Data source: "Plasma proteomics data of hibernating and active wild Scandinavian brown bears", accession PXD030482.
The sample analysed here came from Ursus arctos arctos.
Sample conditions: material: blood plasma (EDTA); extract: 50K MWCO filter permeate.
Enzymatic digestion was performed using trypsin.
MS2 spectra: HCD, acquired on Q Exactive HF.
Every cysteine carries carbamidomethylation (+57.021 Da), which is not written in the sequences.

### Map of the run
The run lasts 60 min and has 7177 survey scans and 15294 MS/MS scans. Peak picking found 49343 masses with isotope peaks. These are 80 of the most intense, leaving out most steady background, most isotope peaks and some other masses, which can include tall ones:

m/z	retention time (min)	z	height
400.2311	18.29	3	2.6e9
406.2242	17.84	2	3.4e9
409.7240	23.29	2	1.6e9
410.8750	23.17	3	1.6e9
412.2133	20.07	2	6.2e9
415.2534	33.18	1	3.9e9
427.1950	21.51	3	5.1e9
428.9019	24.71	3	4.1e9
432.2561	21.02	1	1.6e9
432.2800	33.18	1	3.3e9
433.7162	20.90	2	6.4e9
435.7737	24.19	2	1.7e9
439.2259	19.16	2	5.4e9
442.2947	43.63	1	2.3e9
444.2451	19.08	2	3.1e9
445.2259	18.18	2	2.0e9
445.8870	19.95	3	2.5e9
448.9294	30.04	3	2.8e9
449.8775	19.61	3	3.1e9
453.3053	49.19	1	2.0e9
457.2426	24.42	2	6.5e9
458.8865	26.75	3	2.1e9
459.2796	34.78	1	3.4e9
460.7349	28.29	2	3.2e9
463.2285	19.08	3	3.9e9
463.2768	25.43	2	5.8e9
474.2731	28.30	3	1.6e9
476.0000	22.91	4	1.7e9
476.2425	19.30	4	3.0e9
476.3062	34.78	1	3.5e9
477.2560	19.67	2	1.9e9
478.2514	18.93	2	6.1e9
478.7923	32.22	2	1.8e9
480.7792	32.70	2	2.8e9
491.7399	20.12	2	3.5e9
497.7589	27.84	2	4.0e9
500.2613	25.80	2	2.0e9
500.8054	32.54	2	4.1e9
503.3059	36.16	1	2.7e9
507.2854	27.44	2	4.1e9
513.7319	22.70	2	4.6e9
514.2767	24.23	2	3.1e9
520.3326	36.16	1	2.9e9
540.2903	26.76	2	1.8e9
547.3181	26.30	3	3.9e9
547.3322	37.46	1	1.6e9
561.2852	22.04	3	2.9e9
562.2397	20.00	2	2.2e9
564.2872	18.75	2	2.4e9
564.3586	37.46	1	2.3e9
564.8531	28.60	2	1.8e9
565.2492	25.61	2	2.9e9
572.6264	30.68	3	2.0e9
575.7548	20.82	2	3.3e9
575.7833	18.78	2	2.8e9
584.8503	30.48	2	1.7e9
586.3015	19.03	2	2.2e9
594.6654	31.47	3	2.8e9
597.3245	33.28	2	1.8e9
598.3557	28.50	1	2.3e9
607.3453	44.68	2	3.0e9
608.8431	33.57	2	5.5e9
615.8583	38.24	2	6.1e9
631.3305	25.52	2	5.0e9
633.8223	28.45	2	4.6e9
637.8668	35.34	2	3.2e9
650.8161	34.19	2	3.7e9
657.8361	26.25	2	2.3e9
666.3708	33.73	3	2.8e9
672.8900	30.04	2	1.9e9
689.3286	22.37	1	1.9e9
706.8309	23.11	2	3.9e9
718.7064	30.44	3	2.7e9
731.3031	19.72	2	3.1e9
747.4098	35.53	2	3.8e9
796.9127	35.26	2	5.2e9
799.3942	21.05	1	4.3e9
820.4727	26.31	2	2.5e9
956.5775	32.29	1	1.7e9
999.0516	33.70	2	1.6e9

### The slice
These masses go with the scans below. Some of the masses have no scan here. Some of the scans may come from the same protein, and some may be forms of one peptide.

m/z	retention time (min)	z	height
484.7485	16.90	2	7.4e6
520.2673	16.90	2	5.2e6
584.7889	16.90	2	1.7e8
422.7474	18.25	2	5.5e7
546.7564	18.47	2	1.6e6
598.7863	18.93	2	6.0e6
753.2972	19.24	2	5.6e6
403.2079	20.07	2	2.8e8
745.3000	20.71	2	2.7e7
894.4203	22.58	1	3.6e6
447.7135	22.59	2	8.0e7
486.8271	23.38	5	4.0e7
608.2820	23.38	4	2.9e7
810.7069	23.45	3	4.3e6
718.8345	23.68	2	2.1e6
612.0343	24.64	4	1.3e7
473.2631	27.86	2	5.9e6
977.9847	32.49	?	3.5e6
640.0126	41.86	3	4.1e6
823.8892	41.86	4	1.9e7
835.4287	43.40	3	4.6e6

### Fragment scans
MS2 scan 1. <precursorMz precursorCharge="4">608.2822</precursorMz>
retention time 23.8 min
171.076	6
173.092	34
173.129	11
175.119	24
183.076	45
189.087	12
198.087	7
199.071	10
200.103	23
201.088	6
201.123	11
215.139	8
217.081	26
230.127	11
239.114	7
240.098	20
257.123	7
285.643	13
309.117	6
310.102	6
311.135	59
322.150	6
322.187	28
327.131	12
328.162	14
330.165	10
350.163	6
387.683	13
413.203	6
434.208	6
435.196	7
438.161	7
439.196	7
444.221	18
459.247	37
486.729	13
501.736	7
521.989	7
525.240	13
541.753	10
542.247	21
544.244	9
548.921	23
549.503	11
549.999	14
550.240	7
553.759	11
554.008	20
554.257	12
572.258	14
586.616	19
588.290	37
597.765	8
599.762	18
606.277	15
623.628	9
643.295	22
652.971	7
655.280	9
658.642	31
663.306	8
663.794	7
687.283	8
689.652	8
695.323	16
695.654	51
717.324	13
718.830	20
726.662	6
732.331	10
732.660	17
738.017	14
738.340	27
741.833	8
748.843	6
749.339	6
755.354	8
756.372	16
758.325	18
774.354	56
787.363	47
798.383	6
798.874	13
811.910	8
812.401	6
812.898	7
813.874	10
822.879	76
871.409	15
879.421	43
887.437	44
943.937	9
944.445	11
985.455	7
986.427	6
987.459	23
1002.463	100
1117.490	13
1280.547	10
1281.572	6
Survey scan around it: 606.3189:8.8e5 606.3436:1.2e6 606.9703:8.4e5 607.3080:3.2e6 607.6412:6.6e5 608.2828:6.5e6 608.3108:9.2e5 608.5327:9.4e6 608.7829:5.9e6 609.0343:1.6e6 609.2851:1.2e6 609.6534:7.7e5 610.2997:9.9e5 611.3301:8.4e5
What each peak is:
- a2, 173.092
- y1, 175.119
- b2-H2O, 183.076
- internal SE-CO, 189.087
- internal SE-H2O, 199.071
- internal AQ, 200.103
- b2, 201.088
- internal SE, 217.081
- y3^2+, 230.127
- internal QQ, 257.123
- y4-H2O^2+, 285.643
- b3-H2O, 311.135
- y2, 322.187
- internal AQQ, 328.162
- internal SEI, 330.165
- y5-H2O^2+, 350.163
- y6^2+, 387.683
- internal RYN(deam), 435.196
- b4-H2O, 439.196
- y7^2+, 444.221
- y3, 459.247
- y8^2+, 501.736
- y12^3+, 525.240
- y13^3+, 548.921
- y9-H2O^2+, 550.240
- internal HRYN(deam), 572.258
- y14^3+, 586.616
- y4, 588.290
- y16^3+, 658.642
- y5, 717.324
- y11^2+, 718.830
- y6, 774.354
- y12^2+, 787.363
- y13-H2O^2+, 813.874
- y13^2+, 822.879
- y14^2+, 879.421
- y7, 887.437
- y15^2+, 943.937
- y15^2+ M+1, 944.445
- b17^2+, 986.427
- y16^2+, 987.459
- y8, 1002.463
- y9, 1117.490
- y10, 1280.547
Top hit: EAQQSEIAHRYN(deam)DLGEEHFR
Probability correct: 0.99

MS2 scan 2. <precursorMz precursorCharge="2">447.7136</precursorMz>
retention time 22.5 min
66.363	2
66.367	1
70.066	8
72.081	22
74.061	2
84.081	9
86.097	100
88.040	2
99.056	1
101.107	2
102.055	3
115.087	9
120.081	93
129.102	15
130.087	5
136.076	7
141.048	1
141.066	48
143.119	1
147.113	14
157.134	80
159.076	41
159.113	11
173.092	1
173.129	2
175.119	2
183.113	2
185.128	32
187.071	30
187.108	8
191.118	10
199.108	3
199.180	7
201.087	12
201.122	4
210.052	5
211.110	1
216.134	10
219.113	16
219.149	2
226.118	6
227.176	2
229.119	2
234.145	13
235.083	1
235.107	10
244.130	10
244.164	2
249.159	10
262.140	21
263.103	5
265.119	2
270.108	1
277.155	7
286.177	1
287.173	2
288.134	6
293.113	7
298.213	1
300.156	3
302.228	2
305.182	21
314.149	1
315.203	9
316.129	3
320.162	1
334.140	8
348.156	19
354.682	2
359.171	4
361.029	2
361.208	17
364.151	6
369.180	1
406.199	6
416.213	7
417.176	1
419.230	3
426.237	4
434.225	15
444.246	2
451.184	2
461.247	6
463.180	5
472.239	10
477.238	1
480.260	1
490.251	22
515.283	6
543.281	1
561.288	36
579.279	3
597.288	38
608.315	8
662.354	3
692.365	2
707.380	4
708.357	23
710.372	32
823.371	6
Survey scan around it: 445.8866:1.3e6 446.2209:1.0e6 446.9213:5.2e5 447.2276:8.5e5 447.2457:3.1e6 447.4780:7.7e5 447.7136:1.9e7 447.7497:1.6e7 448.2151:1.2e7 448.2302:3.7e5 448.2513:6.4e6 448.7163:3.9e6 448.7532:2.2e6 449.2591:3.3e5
What each peak is:
- imm. V, 72.081
- imm. K-NH3, 84.081
- imm. D, 88.040
- imm. K, 101.107
- imm. E, 102.055
- imm. F, 120.081
- y1-H2O, 129.102
- y1-NH3, 130.087
- y1, 147.113
- a2, 159.076
- b2, 187.071
- y2-H2O, 244.130
- y2, 262.140
- internal AEV, 300.156
- b3-H2O, 316.129
- b3, 334.140
- internal FAE, 348.156
- y6^2+, 354.682
- y3, 361.208
- internal DFAE, 463.180
- y4-H2O, 472.239
- y4, 490.251
- y5-H2O, 543.281
- y5, 561.288
- y6, 708.357
Top hit: ADFAEVS(fo)K
Probability correct: 0.90

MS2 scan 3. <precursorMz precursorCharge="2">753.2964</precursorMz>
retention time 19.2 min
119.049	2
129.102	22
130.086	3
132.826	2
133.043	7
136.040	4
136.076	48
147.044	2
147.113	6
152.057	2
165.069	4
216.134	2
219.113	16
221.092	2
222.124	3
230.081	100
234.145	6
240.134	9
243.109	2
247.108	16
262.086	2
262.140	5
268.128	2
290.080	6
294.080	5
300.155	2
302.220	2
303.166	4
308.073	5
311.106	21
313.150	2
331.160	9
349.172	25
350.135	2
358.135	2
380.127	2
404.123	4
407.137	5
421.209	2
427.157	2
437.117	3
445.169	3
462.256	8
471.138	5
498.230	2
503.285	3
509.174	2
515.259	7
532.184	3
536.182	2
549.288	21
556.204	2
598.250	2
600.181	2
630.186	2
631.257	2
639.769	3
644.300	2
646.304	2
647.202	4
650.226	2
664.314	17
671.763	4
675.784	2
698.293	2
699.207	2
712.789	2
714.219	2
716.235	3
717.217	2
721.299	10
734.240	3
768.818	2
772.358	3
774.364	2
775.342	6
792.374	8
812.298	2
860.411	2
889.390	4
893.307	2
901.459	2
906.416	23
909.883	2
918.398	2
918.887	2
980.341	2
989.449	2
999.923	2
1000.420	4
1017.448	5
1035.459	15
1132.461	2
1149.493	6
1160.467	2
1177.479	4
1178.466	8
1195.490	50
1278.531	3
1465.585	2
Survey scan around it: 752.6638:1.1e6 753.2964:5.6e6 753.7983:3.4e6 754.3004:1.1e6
What each peak is:
- y1-H2O, 129.102
- y1-NH3, 130.086
- imm. C(cam), 133.043
- imm. Y, 136.076
- y1, 147.113
- y2-H2O, 216.134
- y2, 234.145
- internal NQ, 243.109
- b2-CH4SO, 247.108
- internal CE-CO, 262.086
- internal CE, 290.080
- internal M(ox)C, 308.073
- b2, 311.106
- y3-H2O, 331.160
- y3, 349.172
- internal NQD, 358.135
- internal CEN, 404.123
- b3-CH4SO, 407.137
- internal M(ox)CE, 437.117
- internal NQDS, 445.169
- y4, 462.256
- b3, 471.138
- internal CENQ, 532.184
- b4-CH4SO, 536.182
- y5, 549.288
- y10^2+, 598.250
- b4, 600.181
- y11-CH4SO^2+, 639.769
- y6-H2O, 646.304
- b5-CH4SO, 650.226
- y6, 664.314
- y11^2+, 671.763
- b5, 714.219
- prec-CH4SO^2+, 721.299
- y7-H2O, 774.364
- y7-NH3, 775.342
- y7, 792.374
- y8-NH3, 889.390
- b7-CH4SO, 893.307
- y8, 906.416
- b8-CH4SO, 980.341
- y9-H2O, 1017.448
- y9, 1035.459
- y10-H2O, 1177.479
- y10-NH3, 1178.466
- y10, 1195.490
- y11-CH4SO, 1278.531
Top hit: YM(ox)CENQDSIS(fo)SK
Probability correct: 0.80
Alternative assignments: YM(ox)CENQDSISS(fo)K 0.10

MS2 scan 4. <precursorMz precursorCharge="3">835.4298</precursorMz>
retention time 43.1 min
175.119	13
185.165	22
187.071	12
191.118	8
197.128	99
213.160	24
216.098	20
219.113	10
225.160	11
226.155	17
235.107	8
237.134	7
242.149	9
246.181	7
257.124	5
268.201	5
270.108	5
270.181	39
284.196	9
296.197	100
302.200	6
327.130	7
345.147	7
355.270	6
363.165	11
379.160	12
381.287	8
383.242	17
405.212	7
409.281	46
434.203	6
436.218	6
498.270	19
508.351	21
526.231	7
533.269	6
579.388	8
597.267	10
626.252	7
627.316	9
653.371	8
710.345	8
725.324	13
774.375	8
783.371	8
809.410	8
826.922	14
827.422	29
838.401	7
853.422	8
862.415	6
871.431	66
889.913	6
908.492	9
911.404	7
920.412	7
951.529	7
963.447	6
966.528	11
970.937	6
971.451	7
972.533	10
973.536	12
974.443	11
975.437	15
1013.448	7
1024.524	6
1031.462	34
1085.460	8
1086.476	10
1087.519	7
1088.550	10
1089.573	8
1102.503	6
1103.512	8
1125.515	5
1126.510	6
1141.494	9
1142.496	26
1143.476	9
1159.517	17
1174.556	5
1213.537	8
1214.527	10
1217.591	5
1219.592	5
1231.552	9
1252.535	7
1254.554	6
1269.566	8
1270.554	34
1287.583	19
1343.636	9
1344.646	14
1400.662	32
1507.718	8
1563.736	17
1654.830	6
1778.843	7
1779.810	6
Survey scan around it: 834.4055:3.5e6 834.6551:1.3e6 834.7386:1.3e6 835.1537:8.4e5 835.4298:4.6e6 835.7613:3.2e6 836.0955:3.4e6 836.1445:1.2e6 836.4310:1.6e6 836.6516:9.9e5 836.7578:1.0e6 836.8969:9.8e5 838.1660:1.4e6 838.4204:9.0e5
What each peak is:
- internal LV-CO, 185.165
- internal AF-CO, 191.118
- b2, 197.128
- internal LV, 213.160
- internal SQ, 216.098
- internal AF, 219.113
- internal FS, 235.107
- internal HV, 237.134
- internal LQ, 242.149
- y2, 246.181
- internal QQ, 257.124
- a3, 268.201
- internal LVA, 284.196
- b3, 296.197
- internal FSQ, 363.165
- internal SQY, 379.160
- a4, 381.287
- y3, 383.242
- internal QYL, 405.212
- b4, 409.281
- internal AFSQ, 434.203
- y7^2+, 436.218
- y4, 498.270
- b5, 508.351
- internal FSQY, 526.231
- internal QYLQ, 533.269
- b6, 579.388
- y5, 627.316
- internal PFEDHV, 725.324
- y6, 774.375
- y7-H2O, 853.422
- y7, 871.431
- y14^2+, 889.913
- y15^2+, 963.447
- y8-H2O, 1013.448
- y8, 1031.462
- y9-H2O, 1141.494
- y9-NH3, 1142.496
- y9, 1159.517
- y10-H2O, 1269.566
- y10-NH3, 1270.554
- y10, 1287.583
- y11, 1400.662
- y12, 1563.736
- y14, 1778.843
Top hit: (+26)-GLVLVAFSQYLQQCPFEDHVK
Probability correct: 0.90

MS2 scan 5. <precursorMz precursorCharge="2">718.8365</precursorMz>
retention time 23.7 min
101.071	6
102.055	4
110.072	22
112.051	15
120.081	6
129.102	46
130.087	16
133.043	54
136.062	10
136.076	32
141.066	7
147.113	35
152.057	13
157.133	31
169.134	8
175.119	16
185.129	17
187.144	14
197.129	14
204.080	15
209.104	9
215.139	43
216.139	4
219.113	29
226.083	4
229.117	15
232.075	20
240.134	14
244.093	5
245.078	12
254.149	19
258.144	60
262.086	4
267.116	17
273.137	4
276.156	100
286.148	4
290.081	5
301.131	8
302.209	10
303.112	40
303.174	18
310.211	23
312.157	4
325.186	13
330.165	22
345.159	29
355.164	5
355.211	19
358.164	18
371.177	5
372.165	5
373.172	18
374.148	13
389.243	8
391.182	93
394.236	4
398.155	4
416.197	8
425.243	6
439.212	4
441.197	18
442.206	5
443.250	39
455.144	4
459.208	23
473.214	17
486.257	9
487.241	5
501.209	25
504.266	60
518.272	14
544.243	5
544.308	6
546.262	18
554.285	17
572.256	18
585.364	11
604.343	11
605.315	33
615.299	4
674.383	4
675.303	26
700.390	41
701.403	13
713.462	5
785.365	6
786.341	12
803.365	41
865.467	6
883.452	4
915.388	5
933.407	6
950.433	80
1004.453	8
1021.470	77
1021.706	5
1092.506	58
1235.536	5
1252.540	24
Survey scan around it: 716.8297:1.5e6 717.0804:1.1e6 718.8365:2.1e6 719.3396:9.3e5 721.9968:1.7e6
What each peak is:
- imm. Q, 101.071
- imm. E, 102.055
- imm. F, 120.081
- imm. C(cam), 133.043
- a2, 157.133
- y1, 175.119
- b2, 185.129
- y2-NH3, 286.148
- internal CAA, 303.112
- y2, 303.174
- b3, 345.159
- b4, 416.197
- y4, 546.262
- y5, 675.303
- y6-NH3, 786.341
- y6, 803.365
- y7-NH3, 933.407
- y7, 950.433
- y8-NH3, 1004.453
- y8, 1021.470
- y9, 1092.506
- y10, 1252.540
Top hit: ALCAAFQENEQR
Probability correct: 0.90

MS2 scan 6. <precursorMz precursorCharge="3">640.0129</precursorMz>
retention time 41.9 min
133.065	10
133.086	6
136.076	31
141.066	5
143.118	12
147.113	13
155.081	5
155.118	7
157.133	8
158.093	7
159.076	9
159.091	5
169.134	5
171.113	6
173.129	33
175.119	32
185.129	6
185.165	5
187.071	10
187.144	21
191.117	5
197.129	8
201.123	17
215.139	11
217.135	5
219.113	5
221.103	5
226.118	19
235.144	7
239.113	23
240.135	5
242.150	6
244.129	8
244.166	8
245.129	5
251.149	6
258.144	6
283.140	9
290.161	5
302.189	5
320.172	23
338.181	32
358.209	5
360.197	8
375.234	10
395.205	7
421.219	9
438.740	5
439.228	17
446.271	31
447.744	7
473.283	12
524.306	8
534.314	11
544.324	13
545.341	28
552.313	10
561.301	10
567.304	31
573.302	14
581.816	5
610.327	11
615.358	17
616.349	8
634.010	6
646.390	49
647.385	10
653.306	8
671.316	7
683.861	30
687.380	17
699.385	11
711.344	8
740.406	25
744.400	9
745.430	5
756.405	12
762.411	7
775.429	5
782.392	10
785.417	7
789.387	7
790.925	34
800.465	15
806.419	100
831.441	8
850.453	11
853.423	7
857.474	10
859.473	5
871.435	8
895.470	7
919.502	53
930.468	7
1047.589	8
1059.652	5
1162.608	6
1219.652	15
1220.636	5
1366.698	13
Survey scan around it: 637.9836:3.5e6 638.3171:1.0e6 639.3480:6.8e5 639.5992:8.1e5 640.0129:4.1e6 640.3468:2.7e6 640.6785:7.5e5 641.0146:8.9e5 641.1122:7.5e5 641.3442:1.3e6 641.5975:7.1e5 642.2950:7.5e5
What each peak is:
- internal AS-H2O, 141.066
- internal VA-CO, 143.118
- y1-NH3, 158.093
- internal AS, 159.076
- internal VA, 171.113
- a2, 173.129
- y1, 175.119
- internal TL-CO, 187.144
- internal TL-H2O, 197.129
- b2, 201.123
- internal TL, 215.139
- internal HT-H2O, 221.103
- internal HT, 239.113
- internal VAS-H2O, 240.135
- internal DK, 244.129
- internal LH, 251.149
- internal VAS, 258.144
- b3-H2O, 320.172
- b3, 338.181
- y3-NH3, 358.209
- y3, 375.234
- y7-NH3^2+, 395.205
- b4-H2O, 421.219
- b4, 439.228
- y4, 446.271
- y9^2+, 524.306
- b5-H2O, 534.314
- y5, 545.341
- b5, 552.313
- y10-NH3^2+, 573.302
- y10^2+, 581.816
- y11^2+, 610.327
- prec-H2O^3+, 634.010
- y6, 646.390
- y12^2+, 683.861
- b6, 699.385
- y13^2+, 740.406
- b7, 756.405
- y7-NH3, 789.387
- y14^2+, 790.925
- y7, 806.419
- y15-H2O^2+, 850.453
- b8-H2O, 853.423
- y15^2+, 859.473
- b8, 871.435
- y8, 919.502
- y9, 1047.589
- y10, 1162.608
- y11, 1219.652
- y12, 1366.698
Top hit: SLHTLFGDKLCTVASLR
Probability correct: 0.99

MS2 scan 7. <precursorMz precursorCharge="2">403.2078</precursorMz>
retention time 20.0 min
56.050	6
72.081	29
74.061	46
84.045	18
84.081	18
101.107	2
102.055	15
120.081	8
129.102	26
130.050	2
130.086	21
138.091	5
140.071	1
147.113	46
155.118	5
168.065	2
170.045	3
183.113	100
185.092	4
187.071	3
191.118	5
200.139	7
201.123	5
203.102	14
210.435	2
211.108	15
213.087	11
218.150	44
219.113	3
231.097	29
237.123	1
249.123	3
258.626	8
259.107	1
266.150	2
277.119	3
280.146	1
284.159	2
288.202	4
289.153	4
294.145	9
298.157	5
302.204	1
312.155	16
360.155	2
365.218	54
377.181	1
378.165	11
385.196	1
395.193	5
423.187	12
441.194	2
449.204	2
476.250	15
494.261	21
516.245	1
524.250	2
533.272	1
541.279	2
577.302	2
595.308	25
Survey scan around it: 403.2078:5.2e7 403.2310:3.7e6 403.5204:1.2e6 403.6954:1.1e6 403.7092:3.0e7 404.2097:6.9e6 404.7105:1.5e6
What each peak is: -
Top hit: no reliable match

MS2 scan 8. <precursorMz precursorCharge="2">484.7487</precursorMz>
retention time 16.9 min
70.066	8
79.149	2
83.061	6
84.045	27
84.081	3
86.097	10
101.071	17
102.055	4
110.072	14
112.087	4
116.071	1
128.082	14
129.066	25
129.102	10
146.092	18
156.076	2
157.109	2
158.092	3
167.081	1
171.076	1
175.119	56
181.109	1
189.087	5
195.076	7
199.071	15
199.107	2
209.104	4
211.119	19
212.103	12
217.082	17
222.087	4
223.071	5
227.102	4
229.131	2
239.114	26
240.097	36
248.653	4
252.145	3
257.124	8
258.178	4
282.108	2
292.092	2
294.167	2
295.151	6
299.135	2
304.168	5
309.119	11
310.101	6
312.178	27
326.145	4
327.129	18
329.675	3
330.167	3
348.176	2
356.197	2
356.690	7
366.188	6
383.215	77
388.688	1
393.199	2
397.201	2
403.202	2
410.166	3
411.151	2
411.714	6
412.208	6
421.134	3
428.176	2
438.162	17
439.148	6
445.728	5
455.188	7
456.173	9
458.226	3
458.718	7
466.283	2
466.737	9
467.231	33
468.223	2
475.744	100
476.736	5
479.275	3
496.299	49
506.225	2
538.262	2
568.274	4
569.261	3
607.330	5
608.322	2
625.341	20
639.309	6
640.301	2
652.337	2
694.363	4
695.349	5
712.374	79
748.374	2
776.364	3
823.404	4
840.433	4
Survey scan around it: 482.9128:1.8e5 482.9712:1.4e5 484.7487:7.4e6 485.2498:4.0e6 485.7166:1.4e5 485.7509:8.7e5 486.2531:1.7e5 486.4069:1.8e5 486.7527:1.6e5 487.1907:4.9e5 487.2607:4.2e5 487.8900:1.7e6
What each peak is:
- imm. E-H2O, 84.045
- imm. L/I, 86.097
- a1, 101.071
- imm. E, 102.055
- imm. H, 110.072
- imm. R-NH3, 112.087
- y1-H2O, 157.109
- y1-NH3, 158.092
- y1, 175.119
- internal AH-CO, 181.109
- internal SE-CO, 189.087
- internal SE-H2O, 199.071
- internal AH, 209.104
- internal SE, 217.082
- a2, 229.131
- b2-H2O, 239.114
- b2-NH3, 240.097
- y4^2+, 248.653
- b2, 257.124
- y2-H2O, 294.167
- y2-NH3, 295.151
- y5-H2O^2+, 304.168
- y2, 312.178
- b3-H2O, 326.145
- b3-NH3, 327.129
- internal SEI, 330.167
- y6-NH3^2+, 348.176
- y6^2+, 356.690
- y3-NH3, 366.188
- y3, 383.215
- b7-H2O^2+, 388.688
- y7-H2O^2+, 411.714
- y7-NH3^2+, 412.208
- b4-H2O, 455.188
- b4-NH3, 456.173
- internal QSEI, 458.226
- prec-H2O^2+, 475.744
- y4-NH3, 479.275
- y4, 496.299
- b5-H2O, 568.274
- b5-NH3, 569.261
- y5-H2O, 607.330
- y5, 625.341
- b6-H2O, 639.309
- y6-H2O, 694.363
- y6-NH3, 695.349
- y6, 712.374
- b7-H2O, 776.364
- y7-NH3, 823.404
- y7, 840.433
Top hit: QQSEIAHR
Probability correct: 0.99

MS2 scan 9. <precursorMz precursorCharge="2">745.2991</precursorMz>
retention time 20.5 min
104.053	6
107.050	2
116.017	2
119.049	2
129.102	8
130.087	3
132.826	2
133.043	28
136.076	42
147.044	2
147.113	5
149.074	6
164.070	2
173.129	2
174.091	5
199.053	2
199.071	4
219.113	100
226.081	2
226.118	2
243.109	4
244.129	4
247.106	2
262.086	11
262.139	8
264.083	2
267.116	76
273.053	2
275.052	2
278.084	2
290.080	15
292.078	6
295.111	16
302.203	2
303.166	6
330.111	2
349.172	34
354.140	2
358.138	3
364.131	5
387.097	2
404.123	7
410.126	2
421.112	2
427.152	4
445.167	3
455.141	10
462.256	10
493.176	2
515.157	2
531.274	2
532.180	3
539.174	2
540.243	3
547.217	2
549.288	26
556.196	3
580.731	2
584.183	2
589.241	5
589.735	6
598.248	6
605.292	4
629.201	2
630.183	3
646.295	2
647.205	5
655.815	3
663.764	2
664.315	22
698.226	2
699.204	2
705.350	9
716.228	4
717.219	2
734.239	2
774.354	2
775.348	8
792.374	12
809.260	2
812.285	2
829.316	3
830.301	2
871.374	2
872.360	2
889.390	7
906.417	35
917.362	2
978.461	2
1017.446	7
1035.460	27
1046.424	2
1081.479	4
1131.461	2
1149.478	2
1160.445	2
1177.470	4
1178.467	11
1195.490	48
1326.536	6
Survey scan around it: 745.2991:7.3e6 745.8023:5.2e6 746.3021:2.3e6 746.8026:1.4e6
What each peak is:
- imm. M, 104.053
- y1-H2O, 129.102
- y1-NH3, 130.087
- imm. C(cam), 133.043
- imm. Y, 136.076
- y1, 147.113
- internal NQ, 243.109
- y2-H2O, 244.129
- internal CE-CO, 262.086
- y2, 262.139
- internal MC-CO, 264.083
- a2, 267.116
- internal CE, 290.080
- internal MC, 292.078
- b2, 295.111
- y3, 349.172
- internal NQD, 358.138
- internal CEN, 404.123
- internal NQDS, 445.167
- b3, 455.141
- y4, 462.256
- y5-H2O, 531.274
- internal CENQ, 532.180
- y5, 549.288
- b4, 584.183
- y10-H2O^2+, 589.241
- y10-NH3^2+, 589.735
- y10^2+, 598.248
- y11^2+, 663.764
- y6, 664.315
- b5, 698.226
- y7-NH3, 775.348
- y7, 792.374
- b6-NH3, 809.260
- y8-NH3, 889.390
- y8, 906.417
- y9-H2O, 1017.446
- y9, 1035.460
- y10-H2O, 1177.470
- y10-NH3, 1178.467
- y10, 1195.490
- y11, 1326.536
Top hit: YMCENQDSISS(fo)K
Probability correct: 0.90

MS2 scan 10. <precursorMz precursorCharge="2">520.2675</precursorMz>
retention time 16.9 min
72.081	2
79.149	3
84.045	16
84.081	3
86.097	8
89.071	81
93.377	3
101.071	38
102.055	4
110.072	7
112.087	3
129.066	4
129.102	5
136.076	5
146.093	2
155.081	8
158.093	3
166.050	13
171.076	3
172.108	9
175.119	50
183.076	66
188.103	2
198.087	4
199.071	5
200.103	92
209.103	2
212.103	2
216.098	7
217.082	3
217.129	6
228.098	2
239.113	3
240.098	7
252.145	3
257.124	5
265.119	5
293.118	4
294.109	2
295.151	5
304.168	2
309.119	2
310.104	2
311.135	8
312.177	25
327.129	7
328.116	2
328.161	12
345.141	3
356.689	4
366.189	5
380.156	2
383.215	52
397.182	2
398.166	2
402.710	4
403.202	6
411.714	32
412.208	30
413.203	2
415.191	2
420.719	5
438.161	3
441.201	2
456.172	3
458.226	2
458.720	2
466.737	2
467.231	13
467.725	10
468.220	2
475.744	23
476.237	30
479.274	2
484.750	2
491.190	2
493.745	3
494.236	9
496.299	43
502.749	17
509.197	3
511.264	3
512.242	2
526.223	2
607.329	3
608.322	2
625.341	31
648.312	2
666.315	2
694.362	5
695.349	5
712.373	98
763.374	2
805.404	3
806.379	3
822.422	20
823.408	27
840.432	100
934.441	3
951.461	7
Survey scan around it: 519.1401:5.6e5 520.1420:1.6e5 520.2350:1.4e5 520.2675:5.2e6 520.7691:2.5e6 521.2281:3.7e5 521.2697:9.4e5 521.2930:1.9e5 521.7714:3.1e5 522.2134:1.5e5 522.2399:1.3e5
Against scan 8, the neutral mass is about 71.04 Da heavier. The two peak together, so the shorter may have broken off the longer in the ion source. Shared peaks include that scan's y1, y2, y3, y4, y5, y6, y6^2+ and y7. Shifted by that mass: that scan's b2 to 328.161 (b3 here).
What each peak is:
- imm. E-H2O, 84.045
- imm. L/I, 86.097
- imm. Q, 101.071
- imm. E, 102.055
- imm. H, 110.072
- imm. R-NH3, 112.087
- y1-NH3, 158.093
- a2, 172.108
- y1, 175.119
- b2-NH3, 183.076
- internal QS-CO, 188.103
- internal QS-H2O, 198.087
- internal SE-H2O, 199.071
- b2, 200.103
- internal AH, 209.103
- internal QS, 216.098
- internal SE, 217.082
- internal QQ, 257.124
- y2-NH3, 295.151
- y5-H2O^2+, 304.168
- b3-NH3, 311.135
- y2, 312.177
- internal QSE-H2O, 327.129
- b3, 328.161
- internal QSE, 345.141
- y6^2+, 356.689
- y3-NH3, 366.189
- y3, 383.215
- b4-H2O, 397.182
- b4-NH3, 398.166
- y7-H2O^2+, 411.714
- y7-NH3^2+, 412.208
- b4, 415.191
- y7^2+, 420.719
- internal QSEI, 458.226
- y8-H2O^2+, 475.744
- y8-NH3^2+, 476.237
- y4-NH3, 479.274
- y8^2+, 484.750
- y4, 496.299
- prec-H2O^2+, 511.264
- b5-H2O, 526.223
- y5-H2O, 607.329
- y5, 625.341
- y6-H2O, 694.362
- y6-NH3, 695.349
- y6, 712.373
- y7-H2O, 822.422
- y7-NH3, 823.408
- y7, 840.432
- y8-NH3, 951.461
Top hit: AQQSEIAHR
Probability correct: 0.99

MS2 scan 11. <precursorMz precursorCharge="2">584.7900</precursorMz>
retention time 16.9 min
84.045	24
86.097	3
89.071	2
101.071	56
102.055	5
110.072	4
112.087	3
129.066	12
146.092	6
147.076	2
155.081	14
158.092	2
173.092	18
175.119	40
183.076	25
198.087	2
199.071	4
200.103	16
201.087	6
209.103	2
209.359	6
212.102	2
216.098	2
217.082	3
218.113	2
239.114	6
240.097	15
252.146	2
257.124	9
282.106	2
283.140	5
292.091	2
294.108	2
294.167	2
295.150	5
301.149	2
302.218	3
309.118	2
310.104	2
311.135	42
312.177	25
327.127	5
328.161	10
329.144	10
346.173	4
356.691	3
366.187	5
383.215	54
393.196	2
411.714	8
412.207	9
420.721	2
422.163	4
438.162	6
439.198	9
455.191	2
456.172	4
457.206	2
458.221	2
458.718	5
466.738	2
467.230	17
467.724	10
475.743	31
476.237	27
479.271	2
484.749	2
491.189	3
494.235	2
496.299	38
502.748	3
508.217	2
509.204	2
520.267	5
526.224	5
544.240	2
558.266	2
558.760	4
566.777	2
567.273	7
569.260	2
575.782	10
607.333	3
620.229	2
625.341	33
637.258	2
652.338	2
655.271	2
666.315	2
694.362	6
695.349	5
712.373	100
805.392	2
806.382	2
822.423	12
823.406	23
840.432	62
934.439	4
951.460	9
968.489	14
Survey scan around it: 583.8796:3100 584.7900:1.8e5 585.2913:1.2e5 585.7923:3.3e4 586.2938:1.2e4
Against scan 10, the neutral mass is about 129.04 Da heavier. The two peak together, so the shorter may have broken off the longer in the ion source. Recurring here: scan 10's y3, y4, y5, y6, y6^2+, y7, y7^2+ and y8^2+. Moved by the same mass: scan 10's b2 to 329.144 (b3 here), b3 to 457.206 (b4 here), b4 to 544.240 (b5 here).
What each peak is:
- imm. E-H2O, 84.045
- imm. L/I, 86.097
- imm. Q, 101.071
- a1, 102.055
- imm. H, 110.072
- imm. R-NH3, 112.087
- y1-NH3, 158.092
- a2, 173.092
- y1, 175.119
- b2-H2O, 183.076
- internal QS-H2O, 198.087
- internal SE-H2O, 199.071
- internal AQ, 200.103
- b2, 201.087
- internal AH, 209.103
- internal QS, 216.098
- internal SE, 217.082
- internal QQ, 257.124
- y2-H2O, 294.167
- y2-NH3, 295.150
- a3, 301.149
- b3-H2O, 311.135
- y2, 312.177
- internal AQQ, 328.161
- b3, 329.144
- y6^2+, 356.691
- y3-NH3, 366.187
- y3, 383.215
- y7-H2O^2+, 411.714
- y7-NH3^2+, 412.207
- y7^2+, 420.721
- b4-H2O, 439.198
- b4, 457.206
- internal QSEI, 458.221
- y8-H2O^2+, 475.743
- y8-NH3^2+, 476.237
- y4-NH3, 479.271
- y8^2+, 484.749
- y4, 496.299
- y9^2+, 520.267
- b5-H2O, 526.224
- b5, 544.240
- prec-H2O^2+, 575.782
- y5-H2O, 607.333
- y5, 625.341
- b6-H2O, 655.271
- y6-H2O, 694.362
- y6-NH3, 695.349
- y6, 712.373
- y7-H2O, 822.423
- y7-NH3, 823.406
- y7, 840.432
- y8-NH3, 951.460
- y8, 968.489
Top hit: EAQQSEIAHR
Probability correct: 0.99

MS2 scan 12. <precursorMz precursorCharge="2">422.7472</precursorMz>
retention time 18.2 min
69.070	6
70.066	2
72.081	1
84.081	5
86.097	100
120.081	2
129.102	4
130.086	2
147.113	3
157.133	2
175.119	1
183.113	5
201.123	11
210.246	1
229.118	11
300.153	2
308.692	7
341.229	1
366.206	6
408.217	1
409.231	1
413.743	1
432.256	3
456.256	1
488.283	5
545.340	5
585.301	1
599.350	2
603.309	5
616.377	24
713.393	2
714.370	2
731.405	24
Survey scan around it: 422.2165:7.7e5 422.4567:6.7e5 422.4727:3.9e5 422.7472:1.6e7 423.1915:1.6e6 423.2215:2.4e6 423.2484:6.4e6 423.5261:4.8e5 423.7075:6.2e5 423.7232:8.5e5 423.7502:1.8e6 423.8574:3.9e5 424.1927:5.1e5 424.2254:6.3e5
What each peak is:
- imm. K-NH3, 84.081
- imm. L/I, 86.097
- y1-H2O, 129.102
- y1-NH3, 130.086
- y1, 147.113
- a2, 201.123
- b2, 229.118
- b3, 300.153
- y5^2+, 308.692
- internal ALR, 341.229
- y6^2+, 366.206
- prec-H2O^2+, 413.743
- y3, 432.256
- internal DALR, 456.256
- y4, 545.340
- y5-NH3, 599.350
- y5, 616.377
- y6-H2O, 713.393
- y6, 731.405
Top hit: IDALREK
Probability correct: 0.95

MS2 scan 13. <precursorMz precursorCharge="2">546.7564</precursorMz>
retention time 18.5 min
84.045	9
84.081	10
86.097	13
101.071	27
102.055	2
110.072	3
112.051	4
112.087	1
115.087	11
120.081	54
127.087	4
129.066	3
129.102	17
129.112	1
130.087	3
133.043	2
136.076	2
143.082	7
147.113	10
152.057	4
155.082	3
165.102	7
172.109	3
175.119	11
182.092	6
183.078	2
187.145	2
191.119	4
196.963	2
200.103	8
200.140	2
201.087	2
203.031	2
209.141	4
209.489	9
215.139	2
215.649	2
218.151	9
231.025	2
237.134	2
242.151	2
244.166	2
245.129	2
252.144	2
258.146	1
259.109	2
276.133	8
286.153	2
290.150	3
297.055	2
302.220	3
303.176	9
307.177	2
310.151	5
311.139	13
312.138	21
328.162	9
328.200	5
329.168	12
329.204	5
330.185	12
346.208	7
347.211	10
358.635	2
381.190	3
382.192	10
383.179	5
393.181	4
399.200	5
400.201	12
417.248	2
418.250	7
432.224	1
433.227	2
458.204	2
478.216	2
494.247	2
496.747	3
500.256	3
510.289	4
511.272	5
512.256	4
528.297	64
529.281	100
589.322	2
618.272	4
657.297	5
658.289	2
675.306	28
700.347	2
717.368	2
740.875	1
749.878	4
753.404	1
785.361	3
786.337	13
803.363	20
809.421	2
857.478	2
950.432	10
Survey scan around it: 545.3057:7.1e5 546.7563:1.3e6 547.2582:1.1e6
Compared with scan 5, this peptide measures about 344.16 Da lighter. Recurring here: that scan's y1, y2, y5, y6 and y7.
What each peak is:
- imm. E-H2O, 84.045
- imm. Q, 101.071
- imm. E, 102.055
- imm. R-NH3, 112.087
- a2, 115.087
- imm. F, 120.081
- imm. R, 129.112
- b2, 143.082
- y1, 175.119
- y2-NH3, 286.153
- b3, 290.150
- y2, 303.176
- y6-H2O^2+, 393.181
- b4-H2O, 400.201
- y3, 432.224
- y5-H2O, 657.297
- y5, 675.306
- y6-H2O, 785.361
- y6-NH3, 786.337
- y6, 803.363
- y7, 950.432
Top hit: AAFQENEQR
Probability correct: 0.99

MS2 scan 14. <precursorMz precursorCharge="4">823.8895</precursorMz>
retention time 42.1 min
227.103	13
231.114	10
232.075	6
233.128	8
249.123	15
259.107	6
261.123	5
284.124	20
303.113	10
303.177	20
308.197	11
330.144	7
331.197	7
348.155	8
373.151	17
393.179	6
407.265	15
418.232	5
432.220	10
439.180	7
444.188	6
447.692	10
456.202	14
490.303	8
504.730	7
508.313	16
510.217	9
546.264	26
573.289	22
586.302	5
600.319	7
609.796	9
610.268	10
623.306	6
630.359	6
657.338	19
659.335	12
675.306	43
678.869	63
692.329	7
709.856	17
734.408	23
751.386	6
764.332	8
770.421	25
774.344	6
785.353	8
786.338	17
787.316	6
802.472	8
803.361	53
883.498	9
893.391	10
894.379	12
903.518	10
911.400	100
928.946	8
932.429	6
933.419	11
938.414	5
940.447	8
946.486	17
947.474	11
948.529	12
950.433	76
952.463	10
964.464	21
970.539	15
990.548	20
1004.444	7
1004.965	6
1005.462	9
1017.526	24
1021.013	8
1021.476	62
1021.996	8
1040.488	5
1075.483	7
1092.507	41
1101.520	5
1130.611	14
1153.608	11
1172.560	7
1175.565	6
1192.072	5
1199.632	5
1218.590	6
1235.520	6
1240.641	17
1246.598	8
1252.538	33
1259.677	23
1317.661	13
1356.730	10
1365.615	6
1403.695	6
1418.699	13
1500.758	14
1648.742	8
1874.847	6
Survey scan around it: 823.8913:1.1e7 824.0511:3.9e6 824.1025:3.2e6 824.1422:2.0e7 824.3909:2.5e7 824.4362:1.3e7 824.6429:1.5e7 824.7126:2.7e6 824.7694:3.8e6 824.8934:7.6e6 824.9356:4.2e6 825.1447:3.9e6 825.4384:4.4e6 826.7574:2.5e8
Relative to scan 5, this peptide measures about 1855.87 Da heavier. Shared peaks include that scan's y2, y4, y5, y6, y7, y8, y9 and y10.
What each peak is:
- internal PE, 227.103
- internal CA, 232.075
- internal PDA, 284.124
- internal CAA, 303.113
- y2, 303.177
- internal PPL, 308.197
- y6-H2O^2+, 393.179
- internal PPLV, 407.265
- y3, 432.220
- internal PEPD, 439.180
- b8-NH3^2+, 447.692
- b8^2+, 456.202
- b9^2+, 504.730
- internal PPLVT, 508.313
- internal PEPDA, 510.217
- y4, 546.264
- b11^2+, 609.796
- internal PEPDAL, 623.306
- b12^2+, 659.335
- y5, 675.306
- b13^2+, 709.856
- b7, 764.332
- y6-H2O, 785.353
- y6-NH3, 786.338
- y6, 803.361
- b8-H2O, 893.391
- b8-NH3, 894.379
- b8, 911.400
- b17^2+, 928.946
- y7-H2O, 932.429
- y7, 950.433
- b18^2+, 964.464
- y8-NH3, 1004.444
- b19^2+, 1021.013
- y8, 1021.476
- y9-NH3, 1075.483
- y9, 1092.507
- b11, 1218.590
- y10-NH3, 1235.520
- y10, 1252.538
- b12, 1317.661
- y11, 1365.615
- b13, 1418.699
- y14, 1648.742
- y16, 1874.847
Top hit: HKDDNPGFPPLVTPEPDALCAAFQENEQR
Probability correct: 0.99

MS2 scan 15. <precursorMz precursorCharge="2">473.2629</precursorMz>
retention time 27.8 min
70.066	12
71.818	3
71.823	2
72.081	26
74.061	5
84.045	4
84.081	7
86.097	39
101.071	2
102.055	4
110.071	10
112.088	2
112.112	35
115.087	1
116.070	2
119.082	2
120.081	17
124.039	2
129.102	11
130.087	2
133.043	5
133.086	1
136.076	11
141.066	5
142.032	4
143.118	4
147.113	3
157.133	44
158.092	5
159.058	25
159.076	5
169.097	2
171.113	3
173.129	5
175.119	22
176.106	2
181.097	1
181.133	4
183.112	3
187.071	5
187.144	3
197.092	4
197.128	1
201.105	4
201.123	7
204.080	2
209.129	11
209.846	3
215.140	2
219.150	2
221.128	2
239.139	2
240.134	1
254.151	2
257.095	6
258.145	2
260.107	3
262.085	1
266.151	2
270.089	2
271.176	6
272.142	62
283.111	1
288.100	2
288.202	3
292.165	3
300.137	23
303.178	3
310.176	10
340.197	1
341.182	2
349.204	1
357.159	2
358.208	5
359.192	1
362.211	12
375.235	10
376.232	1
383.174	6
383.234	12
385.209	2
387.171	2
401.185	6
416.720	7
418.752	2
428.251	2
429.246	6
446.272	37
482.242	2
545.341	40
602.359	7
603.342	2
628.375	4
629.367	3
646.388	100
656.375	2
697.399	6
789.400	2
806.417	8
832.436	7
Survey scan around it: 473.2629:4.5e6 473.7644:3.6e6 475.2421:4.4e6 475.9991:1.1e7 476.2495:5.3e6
Relative to scan 6, the neutral mass is about 972.51 Da lighter. Recurring here: scan 6's y1, y3, y4, y5, y6 and y7.
What each peak is:
- imm. V, 72.081
- imm. T, 74.061
- imm. L/I, 86.097
- imm. R-NH3, 112.088
- a1, 112.112
- imm. C(cam), 133.043
- internal AS-H2O, 141.066
- internal VA-CO, 143.118
- y1-NH3, 158.092
- internal AS, 159.076
- internal VA, 171.113
- internal TV-CO, 173.129
- y1, 175.119
- internal TV-H2O, 183.112
- internal TV, 201.123
- internal VAS-H2O, 240.134
- internal VAS, 258.145
- internal CT, 262.085
- y2-NH3, 271.176
- a2, 272.142
- y2, 288.202
- b2, 300.137
- y3-NH3, 358.208
- internal TVAS, 359.192
- y3, 375.235
- b3-H2O, 383.174
- b3, 401.185
- y4-NH3, 429.246
- y4, 446.272
- b4-H2O, 482.242
- y5, 545.341
- y6-H2O, 628.375
- y6-NH3, 629.367
- y6, 646.388
- y7, 806.417
Top hit: (+26)-LCTVASLR
Probability correct: 0.85

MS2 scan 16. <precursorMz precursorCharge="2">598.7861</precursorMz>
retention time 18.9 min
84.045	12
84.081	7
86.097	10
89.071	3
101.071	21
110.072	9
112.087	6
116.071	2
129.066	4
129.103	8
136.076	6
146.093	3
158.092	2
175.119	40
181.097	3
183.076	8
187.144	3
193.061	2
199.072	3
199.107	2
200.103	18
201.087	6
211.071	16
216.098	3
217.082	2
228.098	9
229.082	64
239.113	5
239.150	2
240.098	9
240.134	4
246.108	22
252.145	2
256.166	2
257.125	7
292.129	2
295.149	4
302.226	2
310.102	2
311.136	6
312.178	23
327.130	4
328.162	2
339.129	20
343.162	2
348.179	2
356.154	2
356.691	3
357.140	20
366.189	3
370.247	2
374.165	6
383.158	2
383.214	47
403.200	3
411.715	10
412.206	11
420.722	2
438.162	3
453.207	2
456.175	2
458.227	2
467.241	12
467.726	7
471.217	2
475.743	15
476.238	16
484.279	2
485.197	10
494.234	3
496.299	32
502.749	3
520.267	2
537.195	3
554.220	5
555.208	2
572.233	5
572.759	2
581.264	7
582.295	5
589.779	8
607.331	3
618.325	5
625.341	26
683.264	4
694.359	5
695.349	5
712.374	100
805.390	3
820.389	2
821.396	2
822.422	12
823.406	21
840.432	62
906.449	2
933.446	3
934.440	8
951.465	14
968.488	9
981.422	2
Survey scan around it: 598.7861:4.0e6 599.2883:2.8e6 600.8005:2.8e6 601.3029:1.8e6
Relative to scan 11, this peptide measures about 27.99 Da heavier. The peaks in common include scan 11's y4, y5, y6, y6^2+, y7, y7^2+, y8 and y9^2+. Shifted by that mass: scan 11's b2 to 229.082, b3 to 357.140, b4 to 485.197, b5 to 572.233.
What each peak is:
- imm. E-H2O, 84.045
- imm. L/I, 86.097
- imm. Q, 101.071
- imm. H, 110.072
- imm. R-NH3, 112.087
- y1-NH3, 158.092
- y1, 175.119
- internal SE-H2O, 199.072
- internal AQ, 200.103
- a2, 201.087
- b2-H2O, 211.071
- internal QS, 216.098
- internal SE, 217.082
- b2, 229.082
- internal QQ, 257.125
- y2-NH3, 295.149
- y2, 312.178
- internal AQQ, 328.162
- b3-H2O, 339.129
- y6-NH3^2+, 348.179
- y6^2+, 356.691
- b3, 357.140
- y3-NH3, 366.189
- y3, 383.214
- y7-H2O^2+, 411.715
- y7-NH3^2+, 412.206
- y7^2+, 420.722
- internal QSEI, 458.227
- y8-H2O^2+, 475.743
- y8-NH3^2+, 476.238
- b4, 485.197
- y4, 496.299
- y9^2+, 520.267
- b5-H2O, 554.220
- b5-NH3, 555.208
- b5, 572.233
- prec-H2O^2+, 589.779
- y5-H2O, 607.331
- y5, 625.341
- b6-H2O, 683.264
- y6-H2O, 694.359
- y6-NH3, 695.349
- y6, 712.374
- y7-H2O, 822.422
- y7-NH3, 823.406
- y7, 840.432
- y8-NH3, 951.465
- y8, 968.488
Top hit: (fo)-EAQQSEIAHR
Probability correct: 0.90

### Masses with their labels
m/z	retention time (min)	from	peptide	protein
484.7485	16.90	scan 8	QQSEIAHR	ALB
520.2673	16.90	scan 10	AQQSEIAHR	ALB
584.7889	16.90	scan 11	EAQQSEIAHR	ALB
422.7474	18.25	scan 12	IDALREK	ALB
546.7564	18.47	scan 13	AAFQENEQR	ALB
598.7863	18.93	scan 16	(fo)-EAQQSEIAHR	ALB
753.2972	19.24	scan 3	YM(ox)CENQDSIS(fo)SK (site uncertain)	ALB
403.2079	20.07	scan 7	unlabelled	-
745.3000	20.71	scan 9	YMCENQDSISS(fo)K	ALB
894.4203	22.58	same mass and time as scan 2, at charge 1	ADFAEVS(fo)K	ALB
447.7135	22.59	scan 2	ADFAEVS(fo)K	ALB
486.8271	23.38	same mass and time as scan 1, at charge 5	EAQQSEIAHRYN(deam)DLGEEHFR	ALB
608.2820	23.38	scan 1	EAQQSEIAHRYN(deam)DLGEEHFR	ALB
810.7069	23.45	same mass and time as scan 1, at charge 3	EAQQSEIAHRYN(deam)DLGEEHFR	ALB
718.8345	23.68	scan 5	ALCAAFQENEQR	ALB
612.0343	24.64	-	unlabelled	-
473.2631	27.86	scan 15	(+26)-LCTVASLR	ALB
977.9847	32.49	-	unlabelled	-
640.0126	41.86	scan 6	SLHTLFGDKLCTVASLR	ALB
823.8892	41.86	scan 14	HKDDNPGFPPLVTPEPDALCAAFQENEQR	ALB
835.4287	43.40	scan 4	(+26)-GLVLVAFSQYLQQCPFEDHVK	ALB

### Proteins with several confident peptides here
- Scans 1, 2, 3, 4, 5, 6, 8, 9, 10, 11, 12, 13, 14, 15 and 16: 13 peptides of Albumin (ALB, A0A384C9B0, Ursus maritimus). These scans cover residues 25-65, 89-105, 129-157, 206-212, 250-257 and 287-298 of its 608 residues.